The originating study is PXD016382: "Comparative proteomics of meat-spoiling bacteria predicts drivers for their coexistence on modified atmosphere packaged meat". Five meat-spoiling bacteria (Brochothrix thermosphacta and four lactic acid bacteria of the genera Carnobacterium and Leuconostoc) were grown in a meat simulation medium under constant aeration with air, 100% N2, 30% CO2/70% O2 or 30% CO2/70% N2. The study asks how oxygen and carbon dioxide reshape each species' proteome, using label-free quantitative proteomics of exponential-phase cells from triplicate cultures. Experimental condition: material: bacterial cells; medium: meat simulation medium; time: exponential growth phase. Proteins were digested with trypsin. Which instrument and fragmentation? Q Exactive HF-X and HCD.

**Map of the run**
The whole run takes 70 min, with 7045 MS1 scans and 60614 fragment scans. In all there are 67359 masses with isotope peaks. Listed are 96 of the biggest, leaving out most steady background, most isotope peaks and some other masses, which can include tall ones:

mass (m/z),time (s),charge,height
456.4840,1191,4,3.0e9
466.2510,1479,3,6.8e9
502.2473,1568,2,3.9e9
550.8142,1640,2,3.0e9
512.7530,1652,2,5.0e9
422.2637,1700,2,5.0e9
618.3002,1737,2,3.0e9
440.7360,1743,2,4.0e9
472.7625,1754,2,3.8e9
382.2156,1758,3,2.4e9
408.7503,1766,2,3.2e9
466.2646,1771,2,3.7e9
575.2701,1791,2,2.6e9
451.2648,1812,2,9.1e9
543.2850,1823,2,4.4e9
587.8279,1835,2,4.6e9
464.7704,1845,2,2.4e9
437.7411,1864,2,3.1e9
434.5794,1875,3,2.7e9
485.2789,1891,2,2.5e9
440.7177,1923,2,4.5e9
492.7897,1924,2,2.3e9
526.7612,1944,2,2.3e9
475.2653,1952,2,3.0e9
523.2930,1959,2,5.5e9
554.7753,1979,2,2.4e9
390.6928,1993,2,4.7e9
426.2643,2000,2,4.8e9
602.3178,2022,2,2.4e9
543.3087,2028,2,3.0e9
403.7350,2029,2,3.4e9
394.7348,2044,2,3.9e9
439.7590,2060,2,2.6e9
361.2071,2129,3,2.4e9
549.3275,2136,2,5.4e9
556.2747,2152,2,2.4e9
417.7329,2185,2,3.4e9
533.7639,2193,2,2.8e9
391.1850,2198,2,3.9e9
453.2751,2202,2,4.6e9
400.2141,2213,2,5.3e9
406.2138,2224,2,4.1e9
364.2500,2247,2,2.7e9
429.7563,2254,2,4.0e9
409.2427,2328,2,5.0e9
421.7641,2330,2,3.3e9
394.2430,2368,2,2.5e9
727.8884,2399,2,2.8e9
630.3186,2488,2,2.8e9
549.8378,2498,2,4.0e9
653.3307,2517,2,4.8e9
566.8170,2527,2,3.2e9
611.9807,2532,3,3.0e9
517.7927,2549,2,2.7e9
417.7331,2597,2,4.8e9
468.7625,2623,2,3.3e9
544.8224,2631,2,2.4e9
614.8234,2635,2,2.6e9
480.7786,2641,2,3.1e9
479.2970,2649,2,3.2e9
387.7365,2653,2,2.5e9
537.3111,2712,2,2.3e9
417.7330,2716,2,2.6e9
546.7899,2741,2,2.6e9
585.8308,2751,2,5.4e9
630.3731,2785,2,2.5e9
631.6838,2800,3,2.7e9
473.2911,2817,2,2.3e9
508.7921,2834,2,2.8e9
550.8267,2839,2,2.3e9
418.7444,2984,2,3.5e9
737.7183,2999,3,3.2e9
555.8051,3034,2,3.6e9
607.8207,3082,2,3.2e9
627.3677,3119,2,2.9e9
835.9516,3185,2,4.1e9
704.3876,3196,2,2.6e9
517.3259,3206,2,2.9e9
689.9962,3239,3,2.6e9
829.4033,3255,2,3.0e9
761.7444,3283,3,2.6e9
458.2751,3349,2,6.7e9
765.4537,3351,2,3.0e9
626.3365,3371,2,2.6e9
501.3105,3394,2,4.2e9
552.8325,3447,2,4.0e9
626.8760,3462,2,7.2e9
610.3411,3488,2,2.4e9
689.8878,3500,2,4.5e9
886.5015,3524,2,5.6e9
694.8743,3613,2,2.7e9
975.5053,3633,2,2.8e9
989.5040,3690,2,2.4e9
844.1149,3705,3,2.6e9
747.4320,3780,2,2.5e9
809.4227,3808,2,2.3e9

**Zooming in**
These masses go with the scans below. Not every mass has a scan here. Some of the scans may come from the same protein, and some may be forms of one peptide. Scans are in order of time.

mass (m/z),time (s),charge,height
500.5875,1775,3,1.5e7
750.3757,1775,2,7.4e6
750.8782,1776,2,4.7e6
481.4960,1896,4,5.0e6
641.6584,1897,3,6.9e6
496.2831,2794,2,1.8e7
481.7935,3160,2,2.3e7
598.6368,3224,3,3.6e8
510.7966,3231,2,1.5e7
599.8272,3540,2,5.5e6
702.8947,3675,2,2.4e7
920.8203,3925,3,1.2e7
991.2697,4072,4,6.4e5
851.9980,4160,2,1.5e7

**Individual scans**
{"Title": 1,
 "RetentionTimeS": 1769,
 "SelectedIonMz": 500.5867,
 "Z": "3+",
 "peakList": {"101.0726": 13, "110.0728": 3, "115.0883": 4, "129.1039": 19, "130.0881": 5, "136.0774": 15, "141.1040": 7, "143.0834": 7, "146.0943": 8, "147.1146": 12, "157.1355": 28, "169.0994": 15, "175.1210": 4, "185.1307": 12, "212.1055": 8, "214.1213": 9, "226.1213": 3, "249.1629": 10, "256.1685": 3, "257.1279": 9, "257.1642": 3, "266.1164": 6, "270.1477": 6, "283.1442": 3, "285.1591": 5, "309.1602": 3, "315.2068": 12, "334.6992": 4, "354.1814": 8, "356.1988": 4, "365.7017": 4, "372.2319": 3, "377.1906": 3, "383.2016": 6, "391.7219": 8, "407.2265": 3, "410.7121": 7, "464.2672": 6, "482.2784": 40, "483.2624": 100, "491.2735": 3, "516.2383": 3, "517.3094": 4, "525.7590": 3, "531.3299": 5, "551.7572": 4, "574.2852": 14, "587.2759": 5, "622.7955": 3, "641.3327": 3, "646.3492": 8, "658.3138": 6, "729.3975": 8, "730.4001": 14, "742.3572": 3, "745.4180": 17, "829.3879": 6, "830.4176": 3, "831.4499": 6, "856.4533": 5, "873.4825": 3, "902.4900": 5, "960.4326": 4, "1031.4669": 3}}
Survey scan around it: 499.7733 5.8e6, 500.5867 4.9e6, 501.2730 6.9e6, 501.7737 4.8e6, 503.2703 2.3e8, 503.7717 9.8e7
Fragment ions:
mz,ion
147.1146,y1
742.3572,y6
829.3879,y7
960.4326,y8
1031.4669,y9
516.2383,y9^2
551.7572,y10^2
587.2759,y11^2
622.7955,y12^2
658.3138,y13^2
185.1307,b2
256.1685,b3
129.1039,y1-H2O
130.0881,y1-NH3
257.1642,y2-H2O
157.1355,a2
101.0726,imm. Q
110.0728,imm. H
Best hit: AIAAAAAMSHESNQK
ID confidence: 0.99
Not ruled out: none in contention

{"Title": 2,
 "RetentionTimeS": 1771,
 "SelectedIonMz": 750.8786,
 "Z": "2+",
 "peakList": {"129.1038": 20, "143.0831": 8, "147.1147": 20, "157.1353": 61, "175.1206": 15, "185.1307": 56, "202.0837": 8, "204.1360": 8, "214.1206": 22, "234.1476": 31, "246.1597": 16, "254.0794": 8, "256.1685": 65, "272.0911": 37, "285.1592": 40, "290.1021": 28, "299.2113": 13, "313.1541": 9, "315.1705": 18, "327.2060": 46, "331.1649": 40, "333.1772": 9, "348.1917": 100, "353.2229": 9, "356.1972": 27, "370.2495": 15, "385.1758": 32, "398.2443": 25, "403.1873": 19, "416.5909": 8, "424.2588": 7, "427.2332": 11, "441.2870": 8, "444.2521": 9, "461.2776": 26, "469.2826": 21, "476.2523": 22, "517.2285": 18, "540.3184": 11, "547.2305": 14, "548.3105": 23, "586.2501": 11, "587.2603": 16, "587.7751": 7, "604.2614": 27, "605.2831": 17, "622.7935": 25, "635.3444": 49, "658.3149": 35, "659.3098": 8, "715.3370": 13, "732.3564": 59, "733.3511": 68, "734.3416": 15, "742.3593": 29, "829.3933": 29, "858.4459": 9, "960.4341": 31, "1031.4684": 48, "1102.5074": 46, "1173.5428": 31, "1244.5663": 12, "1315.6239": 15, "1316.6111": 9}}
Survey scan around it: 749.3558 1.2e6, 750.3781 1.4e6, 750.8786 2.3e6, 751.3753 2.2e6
Fragment ions:
mz,ion
147.1147,y1
476.2523,y4
742.3593,y6
829.3933,y7
960.4341,y8
1031.4684,y9
1102.5074,y10
1173.5428,y11
622.7935,y12^2
1315.6239,y13
658.3149,y13^2
185.1307,b2
256.1685,b3
327.2060,b4
398.2443,b5
469.2826,b6
540.3184,b7
129.1038,y1-H2O
157.1353,a2
299.2113,a4
370.2495,a5
441.2870,a6
143.0831,int(AA)
202.0837,int(SN)
214.1206,int(AAA)
285.1592,int(AAAA)
Best hit: AIAAAAAMSHESNQK selected as M+1
ID confidence: 0.99
Not ruled out: none in contention

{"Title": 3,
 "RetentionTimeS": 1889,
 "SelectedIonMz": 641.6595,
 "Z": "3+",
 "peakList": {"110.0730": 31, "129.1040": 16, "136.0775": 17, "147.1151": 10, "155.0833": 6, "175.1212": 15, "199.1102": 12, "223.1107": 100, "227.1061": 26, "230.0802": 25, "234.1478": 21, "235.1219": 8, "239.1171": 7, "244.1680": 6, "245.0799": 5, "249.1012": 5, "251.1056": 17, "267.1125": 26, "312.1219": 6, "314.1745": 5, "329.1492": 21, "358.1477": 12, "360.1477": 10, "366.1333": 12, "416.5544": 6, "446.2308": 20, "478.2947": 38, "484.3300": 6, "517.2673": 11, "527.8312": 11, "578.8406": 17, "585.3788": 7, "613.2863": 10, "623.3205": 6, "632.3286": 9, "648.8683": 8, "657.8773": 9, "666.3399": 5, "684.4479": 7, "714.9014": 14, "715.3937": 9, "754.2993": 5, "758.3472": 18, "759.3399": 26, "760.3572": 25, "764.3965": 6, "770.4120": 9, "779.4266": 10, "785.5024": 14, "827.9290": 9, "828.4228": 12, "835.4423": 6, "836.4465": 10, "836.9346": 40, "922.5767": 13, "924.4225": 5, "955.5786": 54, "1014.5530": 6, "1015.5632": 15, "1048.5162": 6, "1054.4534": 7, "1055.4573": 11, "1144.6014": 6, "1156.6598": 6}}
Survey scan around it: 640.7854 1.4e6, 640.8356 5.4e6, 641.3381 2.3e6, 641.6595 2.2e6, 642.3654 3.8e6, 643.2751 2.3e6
Fragment ions:
mz,ion
175.1212,y1
484.3300,y4
585.3788,y5
684.4479,y6
785.5024,y7
578.8406,y10^2
657.8773,y12^2
714.9014,y13^2
779.4266,y14^2
836.9346,y15^2
251.1056,b2
366.1333,b3
648.8683,y12-H2O^2
770.4120,y14-H2O^2
827.9290,y15-H2O^2
828.4228,y15-NH3^2
223.1107,a2
110.0730,imm. H
136.0775,imm. Y
Best hit: SYDENGTPHHTVTPIVR
ID confidence: 0.99
Not ruled out: none in contention

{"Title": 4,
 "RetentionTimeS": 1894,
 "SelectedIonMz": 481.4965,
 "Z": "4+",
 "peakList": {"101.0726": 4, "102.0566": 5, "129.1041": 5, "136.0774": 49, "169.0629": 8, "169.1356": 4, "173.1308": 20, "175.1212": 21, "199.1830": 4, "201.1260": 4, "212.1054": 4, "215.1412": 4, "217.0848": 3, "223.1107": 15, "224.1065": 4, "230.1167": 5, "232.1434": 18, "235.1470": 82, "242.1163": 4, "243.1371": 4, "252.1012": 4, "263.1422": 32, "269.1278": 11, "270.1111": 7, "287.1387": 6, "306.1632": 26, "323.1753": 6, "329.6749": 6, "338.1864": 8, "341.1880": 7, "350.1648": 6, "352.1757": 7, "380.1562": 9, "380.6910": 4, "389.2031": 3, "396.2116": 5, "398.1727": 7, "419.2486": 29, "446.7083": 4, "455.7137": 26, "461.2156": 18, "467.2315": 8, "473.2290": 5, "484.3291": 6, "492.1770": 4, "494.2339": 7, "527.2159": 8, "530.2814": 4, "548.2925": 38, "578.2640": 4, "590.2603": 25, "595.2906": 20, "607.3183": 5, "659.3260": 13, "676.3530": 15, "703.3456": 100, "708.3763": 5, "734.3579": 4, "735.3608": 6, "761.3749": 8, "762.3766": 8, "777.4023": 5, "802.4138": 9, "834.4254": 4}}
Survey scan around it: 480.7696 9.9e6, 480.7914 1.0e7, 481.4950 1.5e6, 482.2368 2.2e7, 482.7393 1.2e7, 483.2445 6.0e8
Fragment ions:
mz,ion
175.1212,y1
484.3291,y4
380.1562,b10^3
223.1107,a2
136.0774,imm. Y
Best hit: SYDENGTPHHTVTPIVR
ID confidence: 0.60
Not ruled out: none in contention

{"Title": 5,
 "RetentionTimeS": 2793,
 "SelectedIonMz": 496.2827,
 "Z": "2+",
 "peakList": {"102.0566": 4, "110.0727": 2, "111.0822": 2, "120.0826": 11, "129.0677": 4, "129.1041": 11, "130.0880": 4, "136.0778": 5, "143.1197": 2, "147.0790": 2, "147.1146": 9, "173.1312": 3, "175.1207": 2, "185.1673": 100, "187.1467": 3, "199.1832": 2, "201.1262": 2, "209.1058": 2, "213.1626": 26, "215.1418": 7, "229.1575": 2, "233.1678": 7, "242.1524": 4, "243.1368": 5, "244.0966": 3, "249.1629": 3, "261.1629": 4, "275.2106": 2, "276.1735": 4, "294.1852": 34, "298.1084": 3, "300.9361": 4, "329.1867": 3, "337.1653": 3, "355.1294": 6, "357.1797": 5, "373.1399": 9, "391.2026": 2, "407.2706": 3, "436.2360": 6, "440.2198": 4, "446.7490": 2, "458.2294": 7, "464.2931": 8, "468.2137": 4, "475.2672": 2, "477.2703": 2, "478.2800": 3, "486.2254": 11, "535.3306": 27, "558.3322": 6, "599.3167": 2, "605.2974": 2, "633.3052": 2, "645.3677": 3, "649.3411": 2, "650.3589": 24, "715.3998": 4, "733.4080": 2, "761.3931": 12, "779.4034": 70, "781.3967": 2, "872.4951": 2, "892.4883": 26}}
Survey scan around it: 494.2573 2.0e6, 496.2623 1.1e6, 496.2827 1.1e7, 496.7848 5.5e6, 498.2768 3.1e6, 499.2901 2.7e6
Fragment ions:
mz,ion
147.1146,y1
294.1852,y2
407.2706,y3
464.2931,y4
535.3306,y5
650.3589,y6
779.4034,y7
892.4883,y8
446.7490,y8^2
213.1626,b2
129.1041,y1-H2O
130.0880,y1-NH3
276.1735,y2-H2O
761.3931,y7-H2O
185.1673,a2
129.0677,int(AG)
215.1418,int(LE-CO)
233.1678,int(IF-CO)
242.1524,int(AGI)
243.1368,int(LE)
244.0966,int(DAG)
261.1629,int(IF)
357.1797,int(DAGI)
373.1399,int(EDAG)
102.0566,imm. E
120.0826,imm. F
Best hit: VLEDAGIFK
ID confidence: 0.99
Not ruled out: none in contention

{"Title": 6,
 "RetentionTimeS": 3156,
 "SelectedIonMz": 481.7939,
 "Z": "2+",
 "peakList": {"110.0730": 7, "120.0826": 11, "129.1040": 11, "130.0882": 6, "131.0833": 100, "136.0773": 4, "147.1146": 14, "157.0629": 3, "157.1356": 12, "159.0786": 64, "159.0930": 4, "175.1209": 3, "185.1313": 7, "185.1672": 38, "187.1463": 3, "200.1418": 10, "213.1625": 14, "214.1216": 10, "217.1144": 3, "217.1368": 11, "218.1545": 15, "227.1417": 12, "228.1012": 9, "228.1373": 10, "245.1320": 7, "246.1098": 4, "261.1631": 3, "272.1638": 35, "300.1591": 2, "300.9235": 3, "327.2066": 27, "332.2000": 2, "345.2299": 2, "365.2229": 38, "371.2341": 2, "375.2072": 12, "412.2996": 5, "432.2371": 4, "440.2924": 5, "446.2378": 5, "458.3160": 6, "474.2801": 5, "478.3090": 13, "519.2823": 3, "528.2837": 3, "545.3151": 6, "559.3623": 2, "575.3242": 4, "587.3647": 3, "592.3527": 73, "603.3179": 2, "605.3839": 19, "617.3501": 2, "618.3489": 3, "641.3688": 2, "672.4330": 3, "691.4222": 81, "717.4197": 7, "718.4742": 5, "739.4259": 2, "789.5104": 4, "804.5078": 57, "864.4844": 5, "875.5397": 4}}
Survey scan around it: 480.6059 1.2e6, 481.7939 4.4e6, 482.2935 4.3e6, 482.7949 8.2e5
Fragment ions:
mz,ion
147.1146,y1
218.1545,y2
365.2229,y3
478.3090,y4
592.3527,y5
691.4222,y6
804.5078,y7
875.5397,y8
159.0786,b2
272.1638,b3
371.2341,b4
129.1040,y1-H2O
130.0882,y1-NH3
200.1418,y2-H2O
575.3242,y5-NH3
131.0833,a2
157.1356,int(AL-CO)
185.1313,int(AL)
185.1672,int(LV-CO)
213.1625,int(LV)
214.1216,int(VN)
228.1373,int(NI)
261.1631,int(IF)
327.2066,int(LVN)
332.2000,int(IFA)
375.2072,int(NIF)
440.2924,int(LVNI)
474.2801,int(VNIF)
120.0826,imm. F
Best hit: SALVNIFAK
ID confidence: 0.99
Not ruled out: none in contention

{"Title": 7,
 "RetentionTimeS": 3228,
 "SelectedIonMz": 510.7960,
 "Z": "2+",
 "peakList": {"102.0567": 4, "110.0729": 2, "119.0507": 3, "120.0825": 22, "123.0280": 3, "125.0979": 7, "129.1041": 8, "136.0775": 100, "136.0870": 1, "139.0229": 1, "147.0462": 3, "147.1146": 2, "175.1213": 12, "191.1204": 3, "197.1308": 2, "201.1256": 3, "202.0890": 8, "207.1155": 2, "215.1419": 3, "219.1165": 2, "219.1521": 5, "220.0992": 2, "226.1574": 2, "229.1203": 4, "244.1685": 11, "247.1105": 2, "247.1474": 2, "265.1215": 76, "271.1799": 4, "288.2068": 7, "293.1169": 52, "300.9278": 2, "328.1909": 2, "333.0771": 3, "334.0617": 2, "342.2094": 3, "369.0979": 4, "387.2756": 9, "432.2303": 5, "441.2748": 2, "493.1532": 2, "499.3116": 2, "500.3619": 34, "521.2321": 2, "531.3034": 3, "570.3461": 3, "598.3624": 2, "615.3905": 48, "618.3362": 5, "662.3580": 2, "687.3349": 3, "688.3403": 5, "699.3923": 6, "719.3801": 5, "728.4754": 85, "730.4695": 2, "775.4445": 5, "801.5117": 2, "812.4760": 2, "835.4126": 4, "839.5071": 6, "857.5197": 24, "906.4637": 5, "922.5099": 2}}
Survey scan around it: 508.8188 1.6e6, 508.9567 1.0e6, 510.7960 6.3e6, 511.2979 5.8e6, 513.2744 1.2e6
Fragment ions:
mz,ion
175.1213,y1
288.2068,y2
387.2756,y3
500.3619,y4
615.3905,y5
728.4754,y6
857.5197,y7
293.1169,b2
521.2321,b4
271.1799,y2-NH3
598.3624,y5-NH3
839.5071,y7-H2O
265.1215,a2
201.1256,int(ID-CO)
229.1203,int(ID)
328.1909,int(DLV)
342.2094,int(IDL)
441.2748,int(IDLV)
102.0567,imm. E
136.0775,imm. Y
Best hit: YEIDLVLR
ID confidence: 0.99
Not ruled out: none in contention

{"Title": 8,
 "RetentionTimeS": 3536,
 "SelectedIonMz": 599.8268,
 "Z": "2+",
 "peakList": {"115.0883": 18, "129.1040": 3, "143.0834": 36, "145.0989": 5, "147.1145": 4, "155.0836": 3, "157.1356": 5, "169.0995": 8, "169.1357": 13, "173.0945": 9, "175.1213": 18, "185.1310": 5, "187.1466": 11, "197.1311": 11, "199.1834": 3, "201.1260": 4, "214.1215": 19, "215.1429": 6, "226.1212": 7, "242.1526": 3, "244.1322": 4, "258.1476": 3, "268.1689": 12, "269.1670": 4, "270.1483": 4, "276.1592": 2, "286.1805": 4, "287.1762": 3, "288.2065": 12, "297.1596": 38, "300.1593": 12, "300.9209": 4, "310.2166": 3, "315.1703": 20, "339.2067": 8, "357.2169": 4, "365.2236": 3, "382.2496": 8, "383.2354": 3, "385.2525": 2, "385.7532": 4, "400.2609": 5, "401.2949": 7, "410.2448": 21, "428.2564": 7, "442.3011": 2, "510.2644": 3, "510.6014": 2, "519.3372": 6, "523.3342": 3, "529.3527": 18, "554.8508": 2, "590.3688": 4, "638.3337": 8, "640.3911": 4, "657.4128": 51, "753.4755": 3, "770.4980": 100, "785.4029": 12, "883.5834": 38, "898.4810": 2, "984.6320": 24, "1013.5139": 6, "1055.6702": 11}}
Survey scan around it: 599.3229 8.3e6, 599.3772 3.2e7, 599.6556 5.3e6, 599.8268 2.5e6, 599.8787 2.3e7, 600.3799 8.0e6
Fragment ions: none
Best hit: unknown

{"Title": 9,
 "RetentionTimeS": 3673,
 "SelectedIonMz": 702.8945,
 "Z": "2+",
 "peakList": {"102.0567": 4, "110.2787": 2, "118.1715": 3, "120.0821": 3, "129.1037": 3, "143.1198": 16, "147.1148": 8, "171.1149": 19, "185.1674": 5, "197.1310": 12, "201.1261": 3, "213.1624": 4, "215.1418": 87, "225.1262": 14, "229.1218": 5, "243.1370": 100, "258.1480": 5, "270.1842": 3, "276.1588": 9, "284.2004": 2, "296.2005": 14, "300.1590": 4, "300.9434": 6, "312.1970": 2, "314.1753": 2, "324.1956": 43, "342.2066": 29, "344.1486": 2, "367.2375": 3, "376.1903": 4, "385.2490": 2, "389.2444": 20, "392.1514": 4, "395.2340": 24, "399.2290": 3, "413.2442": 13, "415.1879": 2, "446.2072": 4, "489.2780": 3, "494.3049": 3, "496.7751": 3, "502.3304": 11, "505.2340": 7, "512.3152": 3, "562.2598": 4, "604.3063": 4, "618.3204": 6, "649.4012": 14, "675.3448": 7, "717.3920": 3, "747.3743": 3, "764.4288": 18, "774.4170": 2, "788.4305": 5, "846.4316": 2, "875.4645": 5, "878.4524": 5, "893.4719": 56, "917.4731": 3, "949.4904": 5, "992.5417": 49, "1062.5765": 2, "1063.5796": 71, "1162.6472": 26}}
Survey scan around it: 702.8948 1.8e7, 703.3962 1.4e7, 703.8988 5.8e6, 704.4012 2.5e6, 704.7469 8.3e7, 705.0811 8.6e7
Fragment ions:
mz,ion
147.1148,y1
276.1588,y2
389.2444,y3
502.3304,y4
649.4012,y5
764.4288,y6
893.4719,y7
992.5417,y8
496.7751,y8^2
1063.5796,y9
1162.6472,y10
243.1370,b2
342.2066,b3
413.2442,b4
512.3152,b5
129.1037,y1-H2O
258.1480,y2-H2O
875.4645,y7-H2O
225.1262,b2-H2O
324.1956,b3-H2O
395.2340,b4-H2O
494.3049,b5-H2O
102.0567,a1
215.1418,a2
385.2490,a4
143.1198,int(VA-CO)
171.1149,int(VA)
185.1674,int(LV-CO)
201.1261,int(VE-CO)
213.1624,int(LV)
229.1218,int(VE)
270.1842,int(VAV)
284.2004,int(LVA)
300.1590,int(AVE)
344.1486,int(VED)
376.1903,int(DFL)
392.1514,int(EDF)
399.2290,int(VAVE)
415.1879,int(AVED)
489.2780,int(DFLL)
505.2340,int(EDFL)
120.0821,imm. F
Best hit: ELVAVEDFLLEK
ID confidence: 0.99
Not ruled out: none in contention

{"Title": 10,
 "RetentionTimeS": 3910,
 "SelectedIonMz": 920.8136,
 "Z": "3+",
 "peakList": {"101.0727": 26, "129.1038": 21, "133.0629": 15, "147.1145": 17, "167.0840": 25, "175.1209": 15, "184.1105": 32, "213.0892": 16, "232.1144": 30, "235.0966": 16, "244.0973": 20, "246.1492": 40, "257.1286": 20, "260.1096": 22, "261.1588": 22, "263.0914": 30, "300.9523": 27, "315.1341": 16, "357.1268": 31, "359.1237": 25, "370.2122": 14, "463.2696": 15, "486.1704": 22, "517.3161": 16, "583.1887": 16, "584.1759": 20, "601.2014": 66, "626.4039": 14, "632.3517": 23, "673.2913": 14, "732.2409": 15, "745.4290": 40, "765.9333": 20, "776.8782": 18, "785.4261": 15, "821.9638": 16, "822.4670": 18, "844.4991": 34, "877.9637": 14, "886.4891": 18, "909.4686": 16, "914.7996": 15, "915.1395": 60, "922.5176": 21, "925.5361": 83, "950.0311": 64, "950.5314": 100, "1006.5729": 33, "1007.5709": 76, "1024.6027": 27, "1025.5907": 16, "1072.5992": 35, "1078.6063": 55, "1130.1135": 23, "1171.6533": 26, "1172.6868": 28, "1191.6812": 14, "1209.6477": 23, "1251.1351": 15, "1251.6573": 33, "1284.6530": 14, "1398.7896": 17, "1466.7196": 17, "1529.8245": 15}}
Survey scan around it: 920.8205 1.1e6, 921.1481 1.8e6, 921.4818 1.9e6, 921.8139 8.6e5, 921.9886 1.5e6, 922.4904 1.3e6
Fragment ions:
mz,ion
147.1145,y1
261.1588,y2
925.5361,y8
463.2696,y8^2
1024.6027,y9
1171.6533,y10
1398.7896,y12
1529.8245,y13
821.9638,y14^2
950.0311,y17^2
1006.5729,y18^2
1251.1351,y22^2
260.1096,b2
129.1038,y1-H2O
1007.5709,y9-NH3
357.1268,b3-NH3
486.1704,b4-NH3
601.2014,b5-NH3
732.2409,b6-NH3
101.0727,a1
232.1144,a2
914.7996,p-H2O^3
915.1395,p-NH3^3
257.1286,int(GAQ)
359.1237,int(NED)
370.2122,int(LGAQ)
822.4670,y14^2 isotope
950.5314,y17^2 isotope
Best hit: QMNEDMLGAQLMNLFVPRPSQVNK
ID confidence: 0.90
Not ruled out: none in contention

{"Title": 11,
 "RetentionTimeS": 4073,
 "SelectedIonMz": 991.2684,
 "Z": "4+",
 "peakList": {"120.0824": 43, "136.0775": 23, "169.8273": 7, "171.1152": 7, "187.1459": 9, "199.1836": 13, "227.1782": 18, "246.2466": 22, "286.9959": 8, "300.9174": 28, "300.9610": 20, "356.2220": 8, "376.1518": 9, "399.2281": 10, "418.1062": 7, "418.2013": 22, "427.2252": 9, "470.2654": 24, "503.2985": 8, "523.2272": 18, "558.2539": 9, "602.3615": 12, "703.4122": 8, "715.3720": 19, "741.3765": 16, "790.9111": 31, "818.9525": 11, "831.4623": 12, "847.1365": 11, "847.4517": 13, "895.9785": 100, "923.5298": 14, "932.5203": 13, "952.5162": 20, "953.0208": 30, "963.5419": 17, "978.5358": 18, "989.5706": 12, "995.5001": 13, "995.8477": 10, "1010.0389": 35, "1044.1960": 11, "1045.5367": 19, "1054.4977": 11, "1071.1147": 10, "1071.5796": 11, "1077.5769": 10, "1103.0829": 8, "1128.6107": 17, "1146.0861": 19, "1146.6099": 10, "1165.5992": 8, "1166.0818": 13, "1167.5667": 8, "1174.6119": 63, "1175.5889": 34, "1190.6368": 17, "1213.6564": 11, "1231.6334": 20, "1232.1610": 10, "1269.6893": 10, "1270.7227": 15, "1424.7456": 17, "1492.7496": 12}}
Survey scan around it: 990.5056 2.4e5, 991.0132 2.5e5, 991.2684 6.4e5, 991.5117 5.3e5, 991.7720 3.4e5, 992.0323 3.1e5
Fragment ions:
mz,ion
715.3720,y6
1054.4977,y9
1167.5667,y10
1424.7456,y13
741.3765,y14^2
790.9111,y15^2
847.4517,y16^2
895.9785,y17^2
952.5162,y18^2
1010.0389,y19^2
1045.5367,y20^2
1146.0861,y22^2
1174.6119,y23^2
1044.1960,y29^3
227.1782,b2
356.2220,b3
503.2985,b4
602.3615,b5
703.4122,b6
831.4623,b7
978.5358,b8
1190.6368,b10
1165.5992,y23-H2O^2
1166.0818,y23-NH3^2
199.1836,a2
171.1152,int(IG)
376.1518,int(PDY)
523.2272,int(FPDY)
120.0824,imm. F
136.0775,imm. Y
953.0208,y18^2 isotope
Best hit: LLEFVTQFPDYFIGSNADLPIVGGSILSHDHFQAGR selected as M+1
ID confidence: 0.85
Not ruled out: LLEFVTQFPDYFIGSN[Deamidated]ADLPIVGGSILSHDHFQAGR [0.15]
Deamidation and a 13C precursor both add about 1 Da.

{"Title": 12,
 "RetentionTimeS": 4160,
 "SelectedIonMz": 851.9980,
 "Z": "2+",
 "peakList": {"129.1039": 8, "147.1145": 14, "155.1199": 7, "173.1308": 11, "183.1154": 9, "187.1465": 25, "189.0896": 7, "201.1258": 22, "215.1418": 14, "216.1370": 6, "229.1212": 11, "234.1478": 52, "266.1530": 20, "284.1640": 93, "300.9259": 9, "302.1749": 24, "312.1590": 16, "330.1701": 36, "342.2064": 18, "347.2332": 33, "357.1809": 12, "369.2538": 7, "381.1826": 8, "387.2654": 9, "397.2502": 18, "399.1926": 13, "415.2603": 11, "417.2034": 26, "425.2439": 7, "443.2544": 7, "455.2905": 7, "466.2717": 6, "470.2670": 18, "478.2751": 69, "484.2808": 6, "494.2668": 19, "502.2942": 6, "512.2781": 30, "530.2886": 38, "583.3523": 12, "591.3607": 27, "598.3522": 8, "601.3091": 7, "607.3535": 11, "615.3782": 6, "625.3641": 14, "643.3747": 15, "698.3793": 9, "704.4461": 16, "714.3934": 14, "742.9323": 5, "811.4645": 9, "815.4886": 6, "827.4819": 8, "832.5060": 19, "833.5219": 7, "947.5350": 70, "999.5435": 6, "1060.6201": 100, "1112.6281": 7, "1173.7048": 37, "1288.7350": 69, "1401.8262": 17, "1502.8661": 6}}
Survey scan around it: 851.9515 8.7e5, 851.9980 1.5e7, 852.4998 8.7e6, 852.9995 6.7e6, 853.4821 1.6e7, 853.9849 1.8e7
Fragment ions:
mz,ion
147.1145,y1
234.1478,y2
347.2332,y3
478.2751,y4
591.3607,y5
704.4461,y6
832.5060,y7
947.5350,y8
1060.6201,y9
1173.7048,y10
1288.7350,y11
1401.8262,y12
1502.8661,y13
201.1258,b2
302.1749,b3
415.2603,b4
530.2886,b5
643.3747,b6
999.5435,b9
1112.6281,b10
129.1039,y1-H2O
216.1370,y2-H2O
742.9323,y13-H2O^2
183.1154,b2-H2O
284.1640,b3-H2O
397.2502,b4-H2O
512.2781,b5-H2O
625.3641,b6-H2O
173.1308,a2
387.2654,a4
502.2942,a5
615.3782,a6
187.1465,int(TL-CO)
189.0896,int(ST)
215.1418,int(TL)
229.1212,int(LD)
312.1590,int(TLD-H2O)
330.1701,int(TLD)
342.2064,int(LDI)
357.1809,int(LDQ)
417.2034,int(STLD)
443.2544,int(TLDI)
455.2905,int(LDIL)
470.2670,int(ILDQ)
Best hit: LSTLDILDQLIMLSK
ID confidence: 0.99
Not ruled out: none in contention

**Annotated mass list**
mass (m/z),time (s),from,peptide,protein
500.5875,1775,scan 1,AIAAAAAMSHESNQK,galT
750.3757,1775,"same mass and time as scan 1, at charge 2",AIAAAAAMSHESNQK,galT
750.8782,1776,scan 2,AIAAAAAMSHESNQK selected as M+1,galT
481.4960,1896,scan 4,SYDENGTPHHTVTPIVR (uncertain),"galT, if the peptide is right"
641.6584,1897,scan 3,SYDENGTPHHTVTPIVR,galT
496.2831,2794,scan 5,VLEDAGIFK,galT
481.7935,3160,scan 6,SALVNIFAK,galT
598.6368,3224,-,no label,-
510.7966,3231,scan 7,YEIDLVLR,galT
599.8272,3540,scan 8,no label,-
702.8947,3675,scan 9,ELVAVEDFLLEK,galT
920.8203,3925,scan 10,QMNEDMLGAQLMNLFVPRPSQVNK,galT
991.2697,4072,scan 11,LLEFVTQFPDYFIGSNADLPIVGGSILSHDHFQAGR selected as M+1,galT
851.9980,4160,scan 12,LSTLDILDQLIMLSK,galT

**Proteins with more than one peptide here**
- Scans 1, 2, 3, 5, 6, 7, 9, 10, 11 and 12: 9 peptides of Galactose-1-phosphate uridylyltransferase (galT, A0A9Q3SZB6). These scans cover residues 4-12, 53-67, 76-99, 161-175, 248-283, 350-366, 372-379, 424-435 and 476-484 of its 501 residues. Scan 4 may belong here too.